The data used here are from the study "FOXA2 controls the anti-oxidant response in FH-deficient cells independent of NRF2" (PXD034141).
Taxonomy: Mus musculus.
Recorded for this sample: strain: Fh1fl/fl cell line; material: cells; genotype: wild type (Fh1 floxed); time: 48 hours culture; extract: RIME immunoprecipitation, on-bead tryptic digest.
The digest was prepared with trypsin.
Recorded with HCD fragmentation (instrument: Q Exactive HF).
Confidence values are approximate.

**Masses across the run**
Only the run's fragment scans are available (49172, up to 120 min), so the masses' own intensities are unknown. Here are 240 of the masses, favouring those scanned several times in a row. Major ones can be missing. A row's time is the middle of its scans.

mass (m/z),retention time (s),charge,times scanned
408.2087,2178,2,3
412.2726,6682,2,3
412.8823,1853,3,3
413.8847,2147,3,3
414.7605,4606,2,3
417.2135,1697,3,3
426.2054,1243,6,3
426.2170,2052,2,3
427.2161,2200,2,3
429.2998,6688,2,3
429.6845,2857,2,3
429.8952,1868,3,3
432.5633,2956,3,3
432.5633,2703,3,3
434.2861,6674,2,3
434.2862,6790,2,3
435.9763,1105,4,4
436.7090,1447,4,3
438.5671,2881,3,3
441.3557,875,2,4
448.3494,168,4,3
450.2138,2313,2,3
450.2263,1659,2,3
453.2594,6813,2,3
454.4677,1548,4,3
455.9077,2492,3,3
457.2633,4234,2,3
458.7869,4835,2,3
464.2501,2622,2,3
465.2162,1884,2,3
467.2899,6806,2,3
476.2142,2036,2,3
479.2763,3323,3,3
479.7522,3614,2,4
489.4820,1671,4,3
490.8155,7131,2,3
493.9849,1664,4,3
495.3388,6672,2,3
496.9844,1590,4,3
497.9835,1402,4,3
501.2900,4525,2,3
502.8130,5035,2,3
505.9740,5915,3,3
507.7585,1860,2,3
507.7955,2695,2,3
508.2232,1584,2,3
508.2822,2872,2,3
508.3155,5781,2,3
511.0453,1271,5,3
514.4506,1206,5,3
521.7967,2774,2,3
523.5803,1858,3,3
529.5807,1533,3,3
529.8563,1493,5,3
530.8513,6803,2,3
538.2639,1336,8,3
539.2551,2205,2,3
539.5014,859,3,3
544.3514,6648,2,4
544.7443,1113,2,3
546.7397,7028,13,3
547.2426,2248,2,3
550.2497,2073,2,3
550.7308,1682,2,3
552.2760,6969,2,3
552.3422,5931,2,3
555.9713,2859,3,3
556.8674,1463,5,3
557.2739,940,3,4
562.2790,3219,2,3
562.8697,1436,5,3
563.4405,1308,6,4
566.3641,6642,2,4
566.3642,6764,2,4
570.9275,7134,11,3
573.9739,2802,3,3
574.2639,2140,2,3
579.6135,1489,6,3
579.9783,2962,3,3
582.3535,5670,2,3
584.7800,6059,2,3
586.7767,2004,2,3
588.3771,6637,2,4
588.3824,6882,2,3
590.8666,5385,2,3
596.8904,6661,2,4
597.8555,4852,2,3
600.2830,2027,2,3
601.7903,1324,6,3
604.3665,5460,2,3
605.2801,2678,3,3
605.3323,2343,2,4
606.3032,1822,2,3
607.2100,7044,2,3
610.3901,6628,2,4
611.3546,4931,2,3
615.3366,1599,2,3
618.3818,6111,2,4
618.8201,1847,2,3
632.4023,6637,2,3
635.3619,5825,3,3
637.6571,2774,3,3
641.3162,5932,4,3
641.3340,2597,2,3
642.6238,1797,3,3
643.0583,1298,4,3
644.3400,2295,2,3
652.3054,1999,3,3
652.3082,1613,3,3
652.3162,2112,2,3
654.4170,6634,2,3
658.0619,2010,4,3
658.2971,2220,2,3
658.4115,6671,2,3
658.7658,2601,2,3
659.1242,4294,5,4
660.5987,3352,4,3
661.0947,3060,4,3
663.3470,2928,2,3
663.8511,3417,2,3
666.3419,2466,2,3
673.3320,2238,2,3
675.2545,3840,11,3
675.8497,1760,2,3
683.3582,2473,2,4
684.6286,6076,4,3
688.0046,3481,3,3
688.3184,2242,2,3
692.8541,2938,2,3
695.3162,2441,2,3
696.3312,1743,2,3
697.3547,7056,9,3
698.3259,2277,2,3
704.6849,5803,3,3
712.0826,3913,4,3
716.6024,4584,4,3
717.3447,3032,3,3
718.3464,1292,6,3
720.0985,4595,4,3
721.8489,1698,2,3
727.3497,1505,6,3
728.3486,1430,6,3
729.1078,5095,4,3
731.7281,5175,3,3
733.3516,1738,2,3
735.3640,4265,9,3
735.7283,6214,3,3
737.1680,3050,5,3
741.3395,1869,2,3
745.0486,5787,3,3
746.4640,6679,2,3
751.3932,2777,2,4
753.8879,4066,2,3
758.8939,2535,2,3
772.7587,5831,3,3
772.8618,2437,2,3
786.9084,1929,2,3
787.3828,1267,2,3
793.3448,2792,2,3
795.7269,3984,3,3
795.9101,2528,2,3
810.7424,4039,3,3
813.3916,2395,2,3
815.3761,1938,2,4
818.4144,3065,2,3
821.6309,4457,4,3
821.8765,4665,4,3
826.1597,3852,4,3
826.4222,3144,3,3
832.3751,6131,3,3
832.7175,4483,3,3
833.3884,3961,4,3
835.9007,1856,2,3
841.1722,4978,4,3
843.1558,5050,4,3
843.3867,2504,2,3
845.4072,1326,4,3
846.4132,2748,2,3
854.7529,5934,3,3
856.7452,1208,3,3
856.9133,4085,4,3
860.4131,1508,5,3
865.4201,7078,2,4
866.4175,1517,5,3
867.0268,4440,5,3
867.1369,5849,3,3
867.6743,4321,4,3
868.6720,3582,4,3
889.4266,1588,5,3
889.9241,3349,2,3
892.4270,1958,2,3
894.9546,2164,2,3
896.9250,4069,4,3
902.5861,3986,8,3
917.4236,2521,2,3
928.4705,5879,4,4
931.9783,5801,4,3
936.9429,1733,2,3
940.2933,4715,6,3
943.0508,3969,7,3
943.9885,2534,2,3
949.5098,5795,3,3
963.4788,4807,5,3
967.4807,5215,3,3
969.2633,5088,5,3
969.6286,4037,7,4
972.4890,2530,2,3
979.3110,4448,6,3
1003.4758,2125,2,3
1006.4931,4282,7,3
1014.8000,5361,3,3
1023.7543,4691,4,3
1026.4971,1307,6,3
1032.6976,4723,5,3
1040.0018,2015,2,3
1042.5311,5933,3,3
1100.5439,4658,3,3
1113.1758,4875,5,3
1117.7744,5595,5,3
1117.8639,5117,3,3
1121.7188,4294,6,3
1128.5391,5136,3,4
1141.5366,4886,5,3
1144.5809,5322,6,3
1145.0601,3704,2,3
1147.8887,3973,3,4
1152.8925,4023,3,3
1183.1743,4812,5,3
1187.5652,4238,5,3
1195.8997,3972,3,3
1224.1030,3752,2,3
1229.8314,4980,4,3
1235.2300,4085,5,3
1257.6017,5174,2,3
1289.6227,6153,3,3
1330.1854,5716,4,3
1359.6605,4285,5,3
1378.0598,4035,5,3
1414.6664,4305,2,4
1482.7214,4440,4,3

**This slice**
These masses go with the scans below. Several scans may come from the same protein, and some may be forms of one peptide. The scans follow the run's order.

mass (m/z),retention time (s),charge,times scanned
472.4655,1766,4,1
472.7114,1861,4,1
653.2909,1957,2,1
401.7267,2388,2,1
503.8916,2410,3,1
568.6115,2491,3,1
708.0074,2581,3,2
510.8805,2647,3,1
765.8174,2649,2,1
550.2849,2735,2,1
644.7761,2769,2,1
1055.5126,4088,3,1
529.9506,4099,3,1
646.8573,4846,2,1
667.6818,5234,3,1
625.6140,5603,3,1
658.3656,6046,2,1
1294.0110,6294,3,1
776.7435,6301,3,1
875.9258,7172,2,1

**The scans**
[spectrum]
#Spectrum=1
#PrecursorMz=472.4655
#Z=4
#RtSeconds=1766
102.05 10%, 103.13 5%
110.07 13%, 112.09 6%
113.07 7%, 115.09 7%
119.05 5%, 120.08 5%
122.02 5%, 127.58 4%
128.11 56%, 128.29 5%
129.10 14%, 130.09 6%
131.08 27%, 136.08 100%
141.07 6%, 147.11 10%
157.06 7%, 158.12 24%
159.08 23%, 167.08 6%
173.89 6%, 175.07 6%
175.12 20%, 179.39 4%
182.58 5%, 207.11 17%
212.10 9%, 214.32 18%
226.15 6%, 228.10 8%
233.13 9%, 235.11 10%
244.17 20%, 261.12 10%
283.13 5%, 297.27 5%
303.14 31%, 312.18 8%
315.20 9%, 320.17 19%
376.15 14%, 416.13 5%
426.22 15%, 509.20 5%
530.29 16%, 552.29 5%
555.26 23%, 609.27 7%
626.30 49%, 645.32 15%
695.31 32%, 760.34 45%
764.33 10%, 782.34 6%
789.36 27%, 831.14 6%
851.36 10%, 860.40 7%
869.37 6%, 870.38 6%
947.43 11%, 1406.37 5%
Sequence: YRPYDSSASAYAENHR (confident)
Protein: Protein transport protein Sec16A (Sec16a, E9QAT4)
Assigned peaks: 102.05 imm E | 110.07 imm H | 112.09 imm R-NH3 | 131.08 internal SA-CO | 136.08 imm Y | 141.07 internal SA-H2O | 157.06 internal SS-H2O | 159.08 internal SA | 175.07 internal SS | 175.12 y1 | 207.11 internal AY-CO | 233.13 internal PY-CO | 235.11 internal AY | 261.12 internal PY | 303.14 b2-NH3 | 312.18 y2 | 320.17 b2 | 376.15 internal PYD | 426.22 y3 | 555.26 y4 | 609.27 y5-NH3 | 626.30 y5 | 695.31 b5 | 764.33 b6-H2O | 782.34 b6 | 789.36 y6 | 851.36 b7-H2O | 860.40 y7 | 869.37 b7 | 870.38 b7 M+1 | 947.43 y8

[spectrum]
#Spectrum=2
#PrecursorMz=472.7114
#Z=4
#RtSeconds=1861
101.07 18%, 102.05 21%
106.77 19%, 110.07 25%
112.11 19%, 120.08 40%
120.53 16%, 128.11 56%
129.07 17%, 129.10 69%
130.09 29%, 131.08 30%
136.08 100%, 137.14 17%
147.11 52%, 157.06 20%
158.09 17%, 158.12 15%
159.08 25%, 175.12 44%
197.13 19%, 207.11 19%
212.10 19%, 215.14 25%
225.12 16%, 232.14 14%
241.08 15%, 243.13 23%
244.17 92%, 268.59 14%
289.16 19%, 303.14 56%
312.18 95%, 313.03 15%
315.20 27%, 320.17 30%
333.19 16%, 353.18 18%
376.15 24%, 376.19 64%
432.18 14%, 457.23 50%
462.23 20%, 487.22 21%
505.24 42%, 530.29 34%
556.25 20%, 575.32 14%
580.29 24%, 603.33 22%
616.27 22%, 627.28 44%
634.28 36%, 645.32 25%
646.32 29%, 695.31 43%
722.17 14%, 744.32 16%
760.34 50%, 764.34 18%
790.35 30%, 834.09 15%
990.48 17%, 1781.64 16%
Against scan 1, the neutral mass is about 0.98 Da heavier. Recurring here: scan 1's b2, b5, y1 and y2. Moved by the same mass: scan 1's y4 to 556.25, y5 to 627.28, y6 to 790.35.
Sequence: YRPYDSSASAYAEN[Deamidated]HR (confident)
Protein: Protein transport protein Sec16A (Sec16a, E9QAT4)
Assigned peaks: 102.05 imm E | 110.07 imm H | 136.08 imm Y | 158.09 y1-NH3 | 175.12 y1 | 303.14 b2-NH3 | 312.18 y2 | 320.17 b2 | 376.15 internal PYD | 556.25 y4 | 580.29 b4 | 627.28 y5 | 695.31 b5 | 764.34 b6-H2O | 790.35 y6

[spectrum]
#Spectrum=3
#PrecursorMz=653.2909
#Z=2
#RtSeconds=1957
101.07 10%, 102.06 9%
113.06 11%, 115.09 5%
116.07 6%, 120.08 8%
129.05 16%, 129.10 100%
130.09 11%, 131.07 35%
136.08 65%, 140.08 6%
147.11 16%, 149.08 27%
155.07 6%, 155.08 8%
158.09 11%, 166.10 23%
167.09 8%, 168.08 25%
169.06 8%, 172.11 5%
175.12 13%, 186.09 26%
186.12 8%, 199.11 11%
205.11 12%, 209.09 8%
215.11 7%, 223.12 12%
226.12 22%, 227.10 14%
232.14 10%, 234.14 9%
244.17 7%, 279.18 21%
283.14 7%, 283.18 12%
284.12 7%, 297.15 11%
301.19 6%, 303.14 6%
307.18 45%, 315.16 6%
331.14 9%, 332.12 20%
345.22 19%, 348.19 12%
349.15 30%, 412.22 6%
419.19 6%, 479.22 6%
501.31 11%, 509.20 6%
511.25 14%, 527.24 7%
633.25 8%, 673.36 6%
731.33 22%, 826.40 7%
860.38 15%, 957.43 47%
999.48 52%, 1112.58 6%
Sequence: QGYPEGYYNSK (confident)
Protein: Protein transport protein Sec16A (Sec16a, E9QAT4)
Assigned peaks: 101.07 a1 | 102.06 imm E | 129.10 y1-H2O | 130.09 y1-NH3 | 136.08 imm Y | 147.11 y1 | 158.09 a2 | 168.08 b2-H2O | 169.06 b2-NH3 | 186.09 b2 | 234.14 y2 | 284.12 internal PEG | 331.14 b3-H2O | 332.12 b3-NH3 | 348.19 y3 | 349.15 b3 | 479.22 y8 2+ | 511.25 y4 | 731.33 y6 | 860.38 y7 | 957.43 y8

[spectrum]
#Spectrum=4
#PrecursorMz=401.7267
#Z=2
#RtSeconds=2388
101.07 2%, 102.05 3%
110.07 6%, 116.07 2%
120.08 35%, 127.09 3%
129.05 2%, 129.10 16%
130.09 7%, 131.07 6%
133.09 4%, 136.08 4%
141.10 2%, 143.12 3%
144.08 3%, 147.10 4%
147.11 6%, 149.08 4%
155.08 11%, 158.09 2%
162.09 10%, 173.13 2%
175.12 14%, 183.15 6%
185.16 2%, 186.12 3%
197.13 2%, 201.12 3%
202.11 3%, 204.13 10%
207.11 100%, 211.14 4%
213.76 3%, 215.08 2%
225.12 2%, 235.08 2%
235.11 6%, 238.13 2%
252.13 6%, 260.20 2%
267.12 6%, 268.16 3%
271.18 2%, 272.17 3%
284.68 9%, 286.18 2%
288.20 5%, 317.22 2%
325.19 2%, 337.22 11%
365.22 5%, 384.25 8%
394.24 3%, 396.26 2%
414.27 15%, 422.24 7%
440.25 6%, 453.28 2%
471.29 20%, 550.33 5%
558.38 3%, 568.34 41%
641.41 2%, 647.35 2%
Sequence: SFPGPLGK (confident)
Protein: Protein transport protein Sec16A (Sec16a, E9QAT4)
Assigned peaks: 120.08 imm F | 127.09 internal PG-CO | 129.10 y1-H2O | 130.09 y1-NH3 | 147.11 y1 | 155.08 internal PG | 183.15 internal PL-CO | 186.12 y2-H2O | 204.13 y2 | 207.11 a2 | 211.14 internal PL | 235.11 b2 | 252.13 internal PGP | 268.16 internal GPL | 284.68 y6 2+ | 317.22 y3 | 325.19 internal GPLG | 365.22 internal PGPL | 396.26 y4-H2O | 414.27 y4 | 422.24 internal PGPLG | 471.29 y5 | 568.34 y6

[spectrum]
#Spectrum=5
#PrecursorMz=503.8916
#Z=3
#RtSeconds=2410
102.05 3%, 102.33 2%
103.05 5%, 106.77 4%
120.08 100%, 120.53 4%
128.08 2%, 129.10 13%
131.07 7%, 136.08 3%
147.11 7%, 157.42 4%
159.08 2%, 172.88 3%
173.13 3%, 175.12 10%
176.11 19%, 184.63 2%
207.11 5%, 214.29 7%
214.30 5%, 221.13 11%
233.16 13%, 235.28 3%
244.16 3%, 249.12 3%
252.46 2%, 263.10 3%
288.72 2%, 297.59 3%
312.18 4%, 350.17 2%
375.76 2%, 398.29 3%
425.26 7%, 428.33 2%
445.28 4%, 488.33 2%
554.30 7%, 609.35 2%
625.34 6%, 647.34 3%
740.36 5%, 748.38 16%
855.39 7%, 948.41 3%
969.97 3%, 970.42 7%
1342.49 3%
Sequence: FTGSFDDDAEIHR (confident)
Protein: Protein transport protein Sec16A (Sec16a, E9QAT4)
Assigned peaks: 102.05 imm E | 120.08 imm F | 159.08 internal TG | 175.12 y1 | 221.13 a2 | 249.12 b2 | 263.10 internal FD | 312.18 y2 | 425.26 y3 | 554.30 y4 | 625.34 y5 | 740.36 y6 | 855.39 y7 | 970.42 y8

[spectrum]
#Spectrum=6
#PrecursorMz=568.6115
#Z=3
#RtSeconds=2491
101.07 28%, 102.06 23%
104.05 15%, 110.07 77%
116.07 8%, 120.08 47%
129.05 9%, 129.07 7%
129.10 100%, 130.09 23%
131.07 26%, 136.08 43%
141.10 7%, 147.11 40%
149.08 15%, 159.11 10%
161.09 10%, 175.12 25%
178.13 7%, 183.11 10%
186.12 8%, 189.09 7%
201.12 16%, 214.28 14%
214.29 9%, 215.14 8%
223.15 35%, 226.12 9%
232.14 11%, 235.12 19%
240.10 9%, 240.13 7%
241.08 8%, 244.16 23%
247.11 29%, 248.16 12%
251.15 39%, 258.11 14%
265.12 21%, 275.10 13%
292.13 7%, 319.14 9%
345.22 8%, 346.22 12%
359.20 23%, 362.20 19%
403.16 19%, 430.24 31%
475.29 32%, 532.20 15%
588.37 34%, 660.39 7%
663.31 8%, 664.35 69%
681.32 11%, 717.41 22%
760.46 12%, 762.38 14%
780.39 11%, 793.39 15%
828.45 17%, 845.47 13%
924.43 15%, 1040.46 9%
Sequence: HLLDDSVMEPHAPSR (confident)
Protein: Ras-specific guanine nucleotide-releasing factor RalGPS2 (Ralgps2, Q9ERD6)
Assigned peaks: 102.06 imm E | 104.05 imm M | 110.07 imm H | 175.12 y1 | 223.15 a2 | 240.13 b4 2+ | 251.15 b2 | 346.22 b3-H2O | 359.20 y3 | 430.24 y4 | 663.31 b6-H2O | 664.35 y6 | 681.32 b6 | 762.38 b7-H2O | 780.39 b7 | 793.39 y7 | 924.43 y8 | 1040.46 b9
Probable co-eluting peptide: EYQELLNTK, 2+, precursor 569.29. Ions: 147.11 y1 | 248.16 y2 | 362.20 y3 | 475.29 y4 | 588.37 y5 | 717.41 y6 | 845.47 y7

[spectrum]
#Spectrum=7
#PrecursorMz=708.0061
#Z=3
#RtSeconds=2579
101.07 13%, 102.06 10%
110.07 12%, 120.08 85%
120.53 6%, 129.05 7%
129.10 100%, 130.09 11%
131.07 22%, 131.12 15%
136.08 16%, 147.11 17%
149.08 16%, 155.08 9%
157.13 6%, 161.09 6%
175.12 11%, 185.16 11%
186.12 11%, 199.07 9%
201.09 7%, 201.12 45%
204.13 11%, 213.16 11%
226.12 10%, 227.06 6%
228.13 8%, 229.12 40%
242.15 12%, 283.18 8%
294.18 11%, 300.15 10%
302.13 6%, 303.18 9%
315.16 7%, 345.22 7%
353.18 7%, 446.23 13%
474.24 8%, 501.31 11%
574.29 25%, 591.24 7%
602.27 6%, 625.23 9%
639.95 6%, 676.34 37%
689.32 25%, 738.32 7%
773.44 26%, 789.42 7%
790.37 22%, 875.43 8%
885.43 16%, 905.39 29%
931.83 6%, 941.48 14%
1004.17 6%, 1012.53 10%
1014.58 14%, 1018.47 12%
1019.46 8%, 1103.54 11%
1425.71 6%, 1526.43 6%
Sequence: VEVGKDQEFAIDTN[Deamidated]GAGGQGK selected as M+1 (fairly confident)
Protein: Filamin-B (Flnb, Q80X90)
Assigned peaks: 101.07 imm Q | 102.06 imm E | 120.08 imm F | 129.10 y1-H2O | 130.09 y1-NH3 | 147.11 y1 | 186.12 y2-H2O | 201.12 a2 | 204.13 y2 | 229.12 b2 | 300.15 internal AID | 315.16 y3-NH3 | 446.23 y5 | 574.29 y7 | 689.32 y8 | 790.37 y9 | 885.43 b8 | 905.39 y10 | 1018.47 y11 | 1103.54 b10

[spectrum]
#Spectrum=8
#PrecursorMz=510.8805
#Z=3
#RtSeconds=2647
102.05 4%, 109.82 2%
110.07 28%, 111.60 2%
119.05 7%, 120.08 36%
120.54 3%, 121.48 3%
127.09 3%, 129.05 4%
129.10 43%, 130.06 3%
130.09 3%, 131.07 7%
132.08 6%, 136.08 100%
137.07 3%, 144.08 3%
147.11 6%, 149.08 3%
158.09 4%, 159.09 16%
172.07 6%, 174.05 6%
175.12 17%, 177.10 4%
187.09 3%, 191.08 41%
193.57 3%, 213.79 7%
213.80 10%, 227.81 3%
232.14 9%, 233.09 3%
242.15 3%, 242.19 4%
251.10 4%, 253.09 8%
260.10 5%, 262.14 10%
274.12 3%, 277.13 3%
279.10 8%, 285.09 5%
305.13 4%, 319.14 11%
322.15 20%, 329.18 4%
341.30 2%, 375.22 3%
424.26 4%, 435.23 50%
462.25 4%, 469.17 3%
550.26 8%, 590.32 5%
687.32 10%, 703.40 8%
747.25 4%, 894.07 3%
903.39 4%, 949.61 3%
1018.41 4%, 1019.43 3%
Sequence: YWYDSEHDPYR (confident)
Protein: Protein transport protein Sec16A (Sec16a, E9QAT4)
Assigned peaks: 102.05 imm E | 110.07 imm H | 136.08 imm Y | 158.09 y1-NH3 | 159.09 imm W | 175.12 y1 | 251.10 internal YD-CO | 253.09 internal HD | 279.10 internal YD | 322.15 a2 | 435.23 y3 | 469.17 internal DSEH | 550.26 y4 | 687.32 y5 | 903.39 y7 | 1018.41 y8

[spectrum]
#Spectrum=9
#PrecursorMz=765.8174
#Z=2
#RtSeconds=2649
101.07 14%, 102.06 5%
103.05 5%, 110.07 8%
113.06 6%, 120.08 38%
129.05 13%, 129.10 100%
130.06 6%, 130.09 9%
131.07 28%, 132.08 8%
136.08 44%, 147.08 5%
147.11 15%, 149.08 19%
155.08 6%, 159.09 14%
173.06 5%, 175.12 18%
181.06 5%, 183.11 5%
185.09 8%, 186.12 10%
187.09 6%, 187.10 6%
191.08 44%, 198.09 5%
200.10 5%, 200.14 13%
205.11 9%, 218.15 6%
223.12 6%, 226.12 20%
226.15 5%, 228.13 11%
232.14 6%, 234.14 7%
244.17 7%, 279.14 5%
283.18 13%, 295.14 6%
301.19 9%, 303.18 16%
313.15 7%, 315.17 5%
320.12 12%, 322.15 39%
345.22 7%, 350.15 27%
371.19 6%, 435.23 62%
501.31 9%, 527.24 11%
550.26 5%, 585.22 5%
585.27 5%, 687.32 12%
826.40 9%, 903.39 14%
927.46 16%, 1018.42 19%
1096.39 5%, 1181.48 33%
Same neutral mass as scan 8, at another charge and at about the same time. Shared peaks include that scan's y1, y3, y4, y5, y7 and y8.
Sequence: YWYDSEHDPYR (confident)
Protein: Protein transport protein Sec16A (Sec16a, E9QAT4)
Assigned peaks: 102.06 imm E | 110.07 imm H | 136.08 imm Y | 159.09 imm W | 175.12 y1 | 322.15 a2 | 350.15 b2 | 435.23 y3 | 550.26 y4 | 687.32 y5 | 903.39 y7 | 1018.42 y8 | 1096.39 b8 | 1181.48 y9

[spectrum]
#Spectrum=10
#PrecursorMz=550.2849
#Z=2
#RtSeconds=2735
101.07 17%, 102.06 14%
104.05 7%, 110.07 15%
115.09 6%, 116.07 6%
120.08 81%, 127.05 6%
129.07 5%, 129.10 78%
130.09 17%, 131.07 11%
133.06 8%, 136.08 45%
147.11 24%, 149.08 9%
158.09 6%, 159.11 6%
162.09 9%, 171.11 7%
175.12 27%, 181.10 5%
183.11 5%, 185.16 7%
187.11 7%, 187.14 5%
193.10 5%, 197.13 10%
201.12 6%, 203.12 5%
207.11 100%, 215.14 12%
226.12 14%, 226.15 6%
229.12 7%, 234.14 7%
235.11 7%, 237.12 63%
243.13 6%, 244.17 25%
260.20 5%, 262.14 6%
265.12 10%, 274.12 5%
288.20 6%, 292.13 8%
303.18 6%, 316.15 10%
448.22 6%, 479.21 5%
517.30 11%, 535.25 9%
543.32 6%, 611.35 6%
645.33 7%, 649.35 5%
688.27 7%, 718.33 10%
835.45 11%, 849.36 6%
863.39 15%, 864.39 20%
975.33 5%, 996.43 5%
Sequence: TYSVEYLPK (leaning)
Protein: Filamin-B (Flnb, Q80X90), if the peptide is right
Assigned peaks: 102.06 imm E | 129.10 y1-H2O | 130.09 y1-NH3 | 136.08 imm Y | 147.11 y1 | 226.15 y2-H2O | 237.12 a2 | 244.17 y2 | 265.12 b2 | 316.15 internal SVE | 479.21 internal YSVE | 649.35 y5 | 835.45 y7

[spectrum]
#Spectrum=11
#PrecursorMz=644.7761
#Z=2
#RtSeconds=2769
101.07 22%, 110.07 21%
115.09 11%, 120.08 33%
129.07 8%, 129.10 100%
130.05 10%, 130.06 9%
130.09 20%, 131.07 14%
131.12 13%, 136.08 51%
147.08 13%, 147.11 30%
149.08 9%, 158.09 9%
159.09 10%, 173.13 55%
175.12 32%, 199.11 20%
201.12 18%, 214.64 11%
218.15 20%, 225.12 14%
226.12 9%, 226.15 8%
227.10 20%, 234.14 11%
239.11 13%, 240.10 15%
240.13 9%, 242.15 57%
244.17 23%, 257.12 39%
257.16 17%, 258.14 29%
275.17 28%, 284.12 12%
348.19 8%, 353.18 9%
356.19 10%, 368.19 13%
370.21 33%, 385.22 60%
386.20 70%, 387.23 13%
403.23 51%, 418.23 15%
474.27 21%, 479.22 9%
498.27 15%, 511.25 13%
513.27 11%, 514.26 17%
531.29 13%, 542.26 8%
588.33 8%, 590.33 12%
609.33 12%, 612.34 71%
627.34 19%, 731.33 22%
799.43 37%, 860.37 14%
Compared with scan 3, the neutral mass is about 17.03 Da lighter. Shared peaks include scan 3's y1, y2, y3, y4, y6, y7 and y8 2+.
Sequence: [Gln->pyro-Glu]-QGYPEGYYNSK (fairly confident)
Protein: Protein transport protein Sec16A (Sec16a, E9QAT4)
Assigned peaks: 101.07 imm Q | 129.10 y1-H2O | 130.09 y1-NH3 | 136.08 imm Y | 147.11 y1 | 234.14 y2 | 348.19 y3 | 479.22 y8 2+ | 511.25 y4 | 731.33 y6 | 860.37 y7

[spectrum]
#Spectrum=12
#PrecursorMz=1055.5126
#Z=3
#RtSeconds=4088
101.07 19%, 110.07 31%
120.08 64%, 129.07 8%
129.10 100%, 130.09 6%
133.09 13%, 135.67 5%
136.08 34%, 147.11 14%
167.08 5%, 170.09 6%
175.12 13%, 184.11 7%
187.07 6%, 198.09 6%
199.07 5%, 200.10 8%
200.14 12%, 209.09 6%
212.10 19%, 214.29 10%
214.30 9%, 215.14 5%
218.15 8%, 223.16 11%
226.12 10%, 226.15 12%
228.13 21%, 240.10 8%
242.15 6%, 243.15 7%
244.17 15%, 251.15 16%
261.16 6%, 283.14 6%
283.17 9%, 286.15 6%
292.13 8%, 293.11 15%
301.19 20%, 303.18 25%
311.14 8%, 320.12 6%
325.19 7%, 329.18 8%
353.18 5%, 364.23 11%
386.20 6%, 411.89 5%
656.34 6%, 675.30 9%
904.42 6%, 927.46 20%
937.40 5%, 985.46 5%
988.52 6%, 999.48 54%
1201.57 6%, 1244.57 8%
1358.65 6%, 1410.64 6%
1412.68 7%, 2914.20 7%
Sequence: unassigned

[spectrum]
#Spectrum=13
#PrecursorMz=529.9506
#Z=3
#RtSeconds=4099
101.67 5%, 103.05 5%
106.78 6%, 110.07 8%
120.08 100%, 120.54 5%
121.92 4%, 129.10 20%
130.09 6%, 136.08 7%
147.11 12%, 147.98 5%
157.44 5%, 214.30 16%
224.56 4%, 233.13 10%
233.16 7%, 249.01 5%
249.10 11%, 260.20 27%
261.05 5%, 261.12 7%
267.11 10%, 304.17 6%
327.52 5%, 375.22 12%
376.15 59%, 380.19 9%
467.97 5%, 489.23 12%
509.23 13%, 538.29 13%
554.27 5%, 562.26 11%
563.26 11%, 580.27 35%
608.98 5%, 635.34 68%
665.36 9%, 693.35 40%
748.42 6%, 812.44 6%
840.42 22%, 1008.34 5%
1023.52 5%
Sequence: EHLEALFLPYDLK (confident)
Protein: RNA cytidine acetyltransferase (Nat10, Q8K224)
Assigned peaks: 110.07 imm H | 120.08 imm F | 129.10 y1-H2O | 130.09 y1-NH3 | 136.08 imm Y | 147.11 y1 | 233.13 internal PY-CO | 249.10 b2-H2O | 260.20 y2 | 261.12 internal PY | 267.11 b2 | 375.22 y3 | 376.15 internal PYD | 380.19 b3 | 489.23 internal LPYD | 509.23 b4 | 538.29 y4 | 562.26 b5-H2O | 580.27 b5 | 635.34 y5 | 665.36 a6 | 693.35 b6 | 748.42 y6 | 840.42 b7

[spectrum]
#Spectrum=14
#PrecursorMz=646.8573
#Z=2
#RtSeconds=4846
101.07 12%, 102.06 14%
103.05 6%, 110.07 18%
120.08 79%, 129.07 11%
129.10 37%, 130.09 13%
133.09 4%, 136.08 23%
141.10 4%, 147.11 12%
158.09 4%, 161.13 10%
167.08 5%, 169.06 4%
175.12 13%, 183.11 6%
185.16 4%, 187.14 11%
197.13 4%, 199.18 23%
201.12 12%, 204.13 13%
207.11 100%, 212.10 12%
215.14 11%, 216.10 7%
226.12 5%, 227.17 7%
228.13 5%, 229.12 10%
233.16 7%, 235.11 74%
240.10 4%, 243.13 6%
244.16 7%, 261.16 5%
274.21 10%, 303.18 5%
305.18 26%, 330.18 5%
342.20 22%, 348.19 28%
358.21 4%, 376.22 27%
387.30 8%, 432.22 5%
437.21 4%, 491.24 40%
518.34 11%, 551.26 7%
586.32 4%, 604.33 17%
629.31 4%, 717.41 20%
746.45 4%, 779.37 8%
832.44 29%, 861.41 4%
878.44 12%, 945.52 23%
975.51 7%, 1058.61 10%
Sequence: SFLLDLLN[Deamidated]ATGK (confident)
Protein: ATP-dependent RNA helicase DDX3X (Ddx3x, Q62167) (or a close relative)
Assigned peaks: 120.08 imm F | 129.10 y1-H2O | 130.09 y1-NH3 | 147.11 y1 | 199.18 internal LL-CO | 201.12 internal LD-CO | 204.13 y2 | 207.11 a2 | 227.17 internal LL | 229.12 internal LD | 233.16 internal FL-CO | 235.11 b2 | 261.16 internal FL | 305.18 y3 | 330.18 b3-H2O | 342.20 internal LLD | 348.19 b3 | 358.21 y4-H2O | 376.22 y4 | 491.24 y5 | 586.32 y6-H2O | 604.33 y6 | 717.41 y7 | 832.44 y8 | 945.52 y9 | 1058.61 y10

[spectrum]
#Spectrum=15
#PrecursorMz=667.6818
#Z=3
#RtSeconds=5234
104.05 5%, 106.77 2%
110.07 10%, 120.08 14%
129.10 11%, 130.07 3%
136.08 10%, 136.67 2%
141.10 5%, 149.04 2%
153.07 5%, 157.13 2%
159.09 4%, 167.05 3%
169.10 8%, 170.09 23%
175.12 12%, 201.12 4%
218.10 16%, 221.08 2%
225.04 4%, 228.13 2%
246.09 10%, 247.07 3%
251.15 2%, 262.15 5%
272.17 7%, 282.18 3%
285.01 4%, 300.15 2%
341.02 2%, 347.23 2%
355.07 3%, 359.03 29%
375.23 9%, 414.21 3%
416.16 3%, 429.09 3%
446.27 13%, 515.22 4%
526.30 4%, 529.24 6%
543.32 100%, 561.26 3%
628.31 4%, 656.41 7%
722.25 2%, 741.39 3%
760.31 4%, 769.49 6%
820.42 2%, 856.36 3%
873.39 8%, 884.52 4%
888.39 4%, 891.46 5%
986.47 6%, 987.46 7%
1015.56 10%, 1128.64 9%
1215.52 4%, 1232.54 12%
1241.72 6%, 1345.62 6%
Sequence: NMVDYHLIMDLIPAISR (confident)
Protein: RNA cytidine acetyltransferase (Nat10, Q8K224)
Assigned peaks: 104.05 imm M | 110.07 imm H | 136.08 imm Y | 141.10 internal PA-CO | 169.10 internal PA | 175.12 y1 | 201.12 internal IS | 218.10 a2 | 246.09 b2 | 247.07 internal MD | 251.15 internal HL | 262.15 y2 | 272.17 y5 2+ | 282.18 internal IPA | 375.23 y3 | 414.21 internal YHL | 416.16 internal DYH | 446.27 y4 | 515.22 internal VDYH | 526.30 y5-NH3 | 529.24 internal DYHL | 543.32 y5 | 656.41 y6 | 760.31 b6 | 769.49 y7 | 820.42 y14-NH3 2+ | 856.36 b7-NH3 | 873.39 b7 | 884.52 y8 | 986.47 b8 | 1015.56 y9 | 1128.64 y10 | 1215.52 b10-NH3 | 1232.54 b10 | 1241.72 y11 | 1345.62 b11

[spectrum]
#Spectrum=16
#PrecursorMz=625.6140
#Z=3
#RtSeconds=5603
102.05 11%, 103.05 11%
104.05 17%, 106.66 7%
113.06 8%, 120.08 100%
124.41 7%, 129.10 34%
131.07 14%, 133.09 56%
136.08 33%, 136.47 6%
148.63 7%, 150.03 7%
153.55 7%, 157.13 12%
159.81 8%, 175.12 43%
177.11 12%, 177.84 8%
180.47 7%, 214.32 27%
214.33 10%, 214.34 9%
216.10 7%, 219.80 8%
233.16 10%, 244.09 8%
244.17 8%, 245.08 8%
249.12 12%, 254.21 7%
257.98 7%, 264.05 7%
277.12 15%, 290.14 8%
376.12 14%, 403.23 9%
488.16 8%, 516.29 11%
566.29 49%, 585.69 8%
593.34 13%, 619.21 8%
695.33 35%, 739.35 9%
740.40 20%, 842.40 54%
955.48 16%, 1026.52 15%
Sequence: NEDEMMVAIFEYIDR (confident)
Protein: 5'-3' exoribonuclease 2 (Xrn2, Q9DBR1)
Assigned peaks: 102.05 imm E | 104.05 imm M | 120.08 imm F | 136.08 imm Y | 175.12 y1 | 216.10 a2 | 244.09 b2 | 245.08 internal ED | 249.12 internal FE-CO | 277.12 internal FE | 290.14 y2 | 376.12 internal DEM | 403.23 y3 | 488.16 b4 | 566.29 y4 | 619.21 b5 | 695.33 y5 | 842.40 y6 | 955.48 y7 | 1026.52 y8

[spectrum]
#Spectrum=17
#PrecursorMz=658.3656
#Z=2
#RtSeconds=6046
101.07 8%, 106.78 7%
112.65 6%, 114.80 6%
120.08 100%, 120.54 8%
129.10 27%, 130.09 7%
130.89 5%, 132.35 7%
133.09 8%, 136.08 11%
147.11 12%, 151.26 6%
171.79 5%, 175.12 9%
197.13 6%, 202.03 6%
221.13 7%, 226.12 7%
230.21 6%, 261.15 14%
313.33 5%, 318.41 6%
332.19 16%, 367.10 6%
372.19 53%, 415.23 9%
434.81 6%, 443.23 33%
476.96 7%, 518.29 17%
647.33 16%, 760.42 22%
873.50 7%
Sequence: [Gln->pyro-Glu]-QLFALLESVANK (confident)
Protein: Midasin (Mdn1, A2ANY6)
Assigned peaks: 101.07 imm Q | 120.08 imm F | 129.10 y1-H2O | 130.09 y1-NH3 | 147.11 y1 | 197.13 a2 | 261.15 y2 | 332.19 y3 | 372.19 b3 | 415.23 a4 | 443.23 b4 | 518.29 y5 | 647.33 y6 | 760.42 y7 | 873.50 y8

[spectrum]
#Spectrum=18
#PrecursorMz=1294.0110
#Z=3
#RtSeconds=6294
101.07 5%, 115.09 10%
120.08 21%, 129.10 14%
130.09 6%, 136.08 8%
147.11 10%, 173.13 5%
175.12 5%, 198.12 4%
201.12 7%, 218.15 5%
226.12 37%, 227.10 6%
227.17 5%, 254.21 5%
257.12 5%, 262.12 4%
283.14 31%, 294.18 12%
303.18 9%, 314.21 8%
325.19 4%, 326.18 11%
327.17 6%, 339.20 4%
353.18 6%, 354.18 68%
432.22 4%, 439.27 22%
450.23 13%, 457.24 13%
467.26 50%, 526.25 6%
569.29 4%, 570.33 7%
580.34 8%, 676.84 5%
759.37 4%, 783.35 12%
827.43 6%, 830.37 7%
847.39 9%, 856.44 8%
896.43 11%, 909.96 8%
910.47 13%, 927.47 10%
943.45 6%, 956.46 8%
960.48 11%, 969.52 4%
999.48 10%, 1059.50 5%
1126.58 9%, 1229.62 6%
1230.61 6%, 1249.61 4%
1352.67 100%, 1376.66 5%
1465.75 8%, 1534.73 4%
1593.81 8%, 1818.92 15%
Sequence: GIFNSN[Deamidated]GGVLSSIETGVSIIIPQGAIPEGIEQEIYFK selected as M+2 (fairly confident)
Protein: Tight junction protein 1 (Tjp1, P39447)
Assigned peaks: 101.07 imm Q | 120.08 imm F | 129.10 y1-H2O | 130.09 y1-NH3 | 136.08 imm Y | 147.11 y1 | 173.13 internal LS-CO | 198.12 internal PQ-CO | 201.12 internal LS | 226.12 internal PQ | 227.10 internal PE | 227.17 internal II | 257.12 internal QGA | 262.12 internal FN | 283.14 internal PQG | 294.18 y2 | 314.21 internal SII | 339.20 internal IPQ | 354.18 internal PQGA | 432.22 b4 | 457.24 y3 | 467.26 internal PQGAI | 526.25 internal PEGIE | 570.33 y4 | 676.84 y11 2+ | 827.43 y6 | 830.37 b9-NH3 | 847.39 b9 | 909.96 y16 2+ | 910.47 y16 2+ M+1 | 943.45 b10-NH3 | 956.46 y7 | 960.48 b10 | 1126.58 y9 | 1229.62 b13-H2O | 1230.61 b13-H2O M+1 | 1352.67 y11 | 1376.66 b14 | 1465.75 y12 | 1534.73 b16 | 1593.81 y14 | 1818.92 y16

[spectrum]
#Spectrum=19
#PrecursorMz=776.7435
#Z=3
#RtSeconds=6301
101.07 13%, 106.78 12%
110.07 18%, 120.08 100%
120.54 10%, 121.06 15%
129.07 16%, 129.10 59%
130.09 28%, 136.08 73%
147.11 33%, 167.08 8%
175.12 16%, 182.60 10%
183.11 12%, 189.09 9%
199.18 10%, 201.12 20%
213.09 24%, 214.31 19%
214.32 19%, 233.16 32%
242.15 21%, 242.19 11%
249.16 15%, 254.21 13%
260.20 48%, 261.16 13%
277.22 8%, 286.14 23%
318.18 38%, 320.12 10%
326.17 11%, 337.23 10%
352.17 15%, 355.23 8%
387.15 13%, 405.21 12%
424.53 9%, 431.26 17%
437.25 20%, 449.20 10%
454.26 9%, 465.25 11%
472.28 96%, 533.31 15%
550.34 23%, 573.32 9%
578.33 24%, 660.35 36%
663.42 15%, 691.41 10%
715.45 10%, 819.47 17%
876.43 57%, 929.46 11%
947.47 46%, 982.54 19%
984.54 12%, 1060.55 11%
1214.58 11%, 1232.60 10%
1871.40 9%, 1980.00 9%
Sequence: LFGFLLQYIGDLATDSTPDLK selected as M+1 (confident)
Protein: Nucleolar protein 14 (Nop14, Q8R3N1)
Assigned peaks: 101.07 imm Q | 120.08 imm F | 129.10 y1-H2O | 130.09 y1-NH3 | 136.08 imm Y | 147.11 y1 | 189.09 internal ST | 213.09 internal PD | 233.16 a2 | 242.15 internal LQ | 242.19 y2-H2O | 260.20 y2 | 261.16 b2 | 286.14 internal IGD | 318.18 b3 | 326.17 internal PDL | 352.17 internal FGF | 355.23 internal LLQ | 405.21 internal LQY | 431.26 internal GFLL | 437.25 a4 | 449.20 internal YIGD | 454.26 y4-H2O | 465.25 b4 | 472.28 y4 | 550.34 a5 | 573.32 y5 | 578.33 b5 | 660.35 y6 | 663.42 a6 | 691.41 b6 | 819.47 b7 | 876.43 y8 | 929.46 y9-H2O | 947.47 y9 | 982.54 b8 | 1060.55 y10 | 1214.58 y12-H2O | 1232.60 y12

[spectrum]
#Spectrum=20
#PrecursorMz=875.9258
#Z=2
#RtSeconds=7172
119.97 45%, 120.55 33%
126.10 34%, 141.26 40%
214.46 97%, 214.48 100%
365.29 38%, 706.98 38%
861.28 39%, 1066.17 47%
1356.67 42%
Sequence: no confident match

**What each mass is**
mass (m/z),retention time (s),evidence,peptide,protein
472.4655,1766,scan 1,YRPYDSSASAYAENHR,Sec16a
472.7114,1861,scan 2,YRPYDSSASAYAEN[Deamidated]HR,Sec16a
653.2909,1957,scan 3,QGYPEGYYNSK,Sec16a
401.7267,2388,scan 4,SFPGPLGK,Sec16a
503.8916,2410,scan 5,FTGSFDDDAEIHR,Sec16a
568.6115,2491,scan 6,HLLDDSVMEPHAPSR,Ralgps2
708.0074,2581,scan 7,VEVGKDQEFAIDTN[Deamidated]GAGGQGK selected as M+1,Flnb
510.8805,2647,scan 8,YWYDSEHDPYR,Sec16a
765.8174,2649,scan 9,YWYDSEHDPYR,Sec16a
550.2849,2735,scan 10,TYSVEYLPK (uncertain),"Flnb, if the peptide is right"
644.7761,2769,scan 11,[Gln->pyro-Glu]-QGYPEGYYNSK,Sec16a
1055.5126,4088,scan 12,no label,-
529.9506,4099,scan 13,EHLEALFLPYDLK,Nat10
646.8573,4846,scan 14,SFLLDLLN[Deamidated]ATGK,Ddx3x (or a close relative)
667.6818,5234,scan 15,NMVDYHLIMDLIPAISR,Nat10
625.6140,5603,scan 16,NEDEMMVAIFEYIDR,Xrn2
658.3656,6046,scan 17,[Gln->pyro-Glu]-QLFALLESVANK,Mdn1
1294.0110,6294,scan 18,GIFNSN[Deamidated]GGVLSSIETGVSIIIPQGAIPEGIEQEIYFK selected as M+2,Tjp1
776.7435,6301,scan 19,LFGFLLQYIGDLATDSTPDLK selected as M+1,Nop14
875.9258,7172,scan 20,no label,-

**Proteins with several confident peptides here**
- Scans 1, 2, 3, 4, 5, 8, 9 and 11: 5 peptides of Protein transport protein Sec16A (Sec16a, E9QAT4). These scans cover residues 1215-1230, 1252-1262, 1306-1316, 1339-1351 and 1511-1518 of its 2357 residues.
- Scans 13 and 15: 2 peptides of RNA cytidine acetyltransferase (Nat10, Q8K224). These scans cover residues 811-823 and 831-847 of its 1024 residues.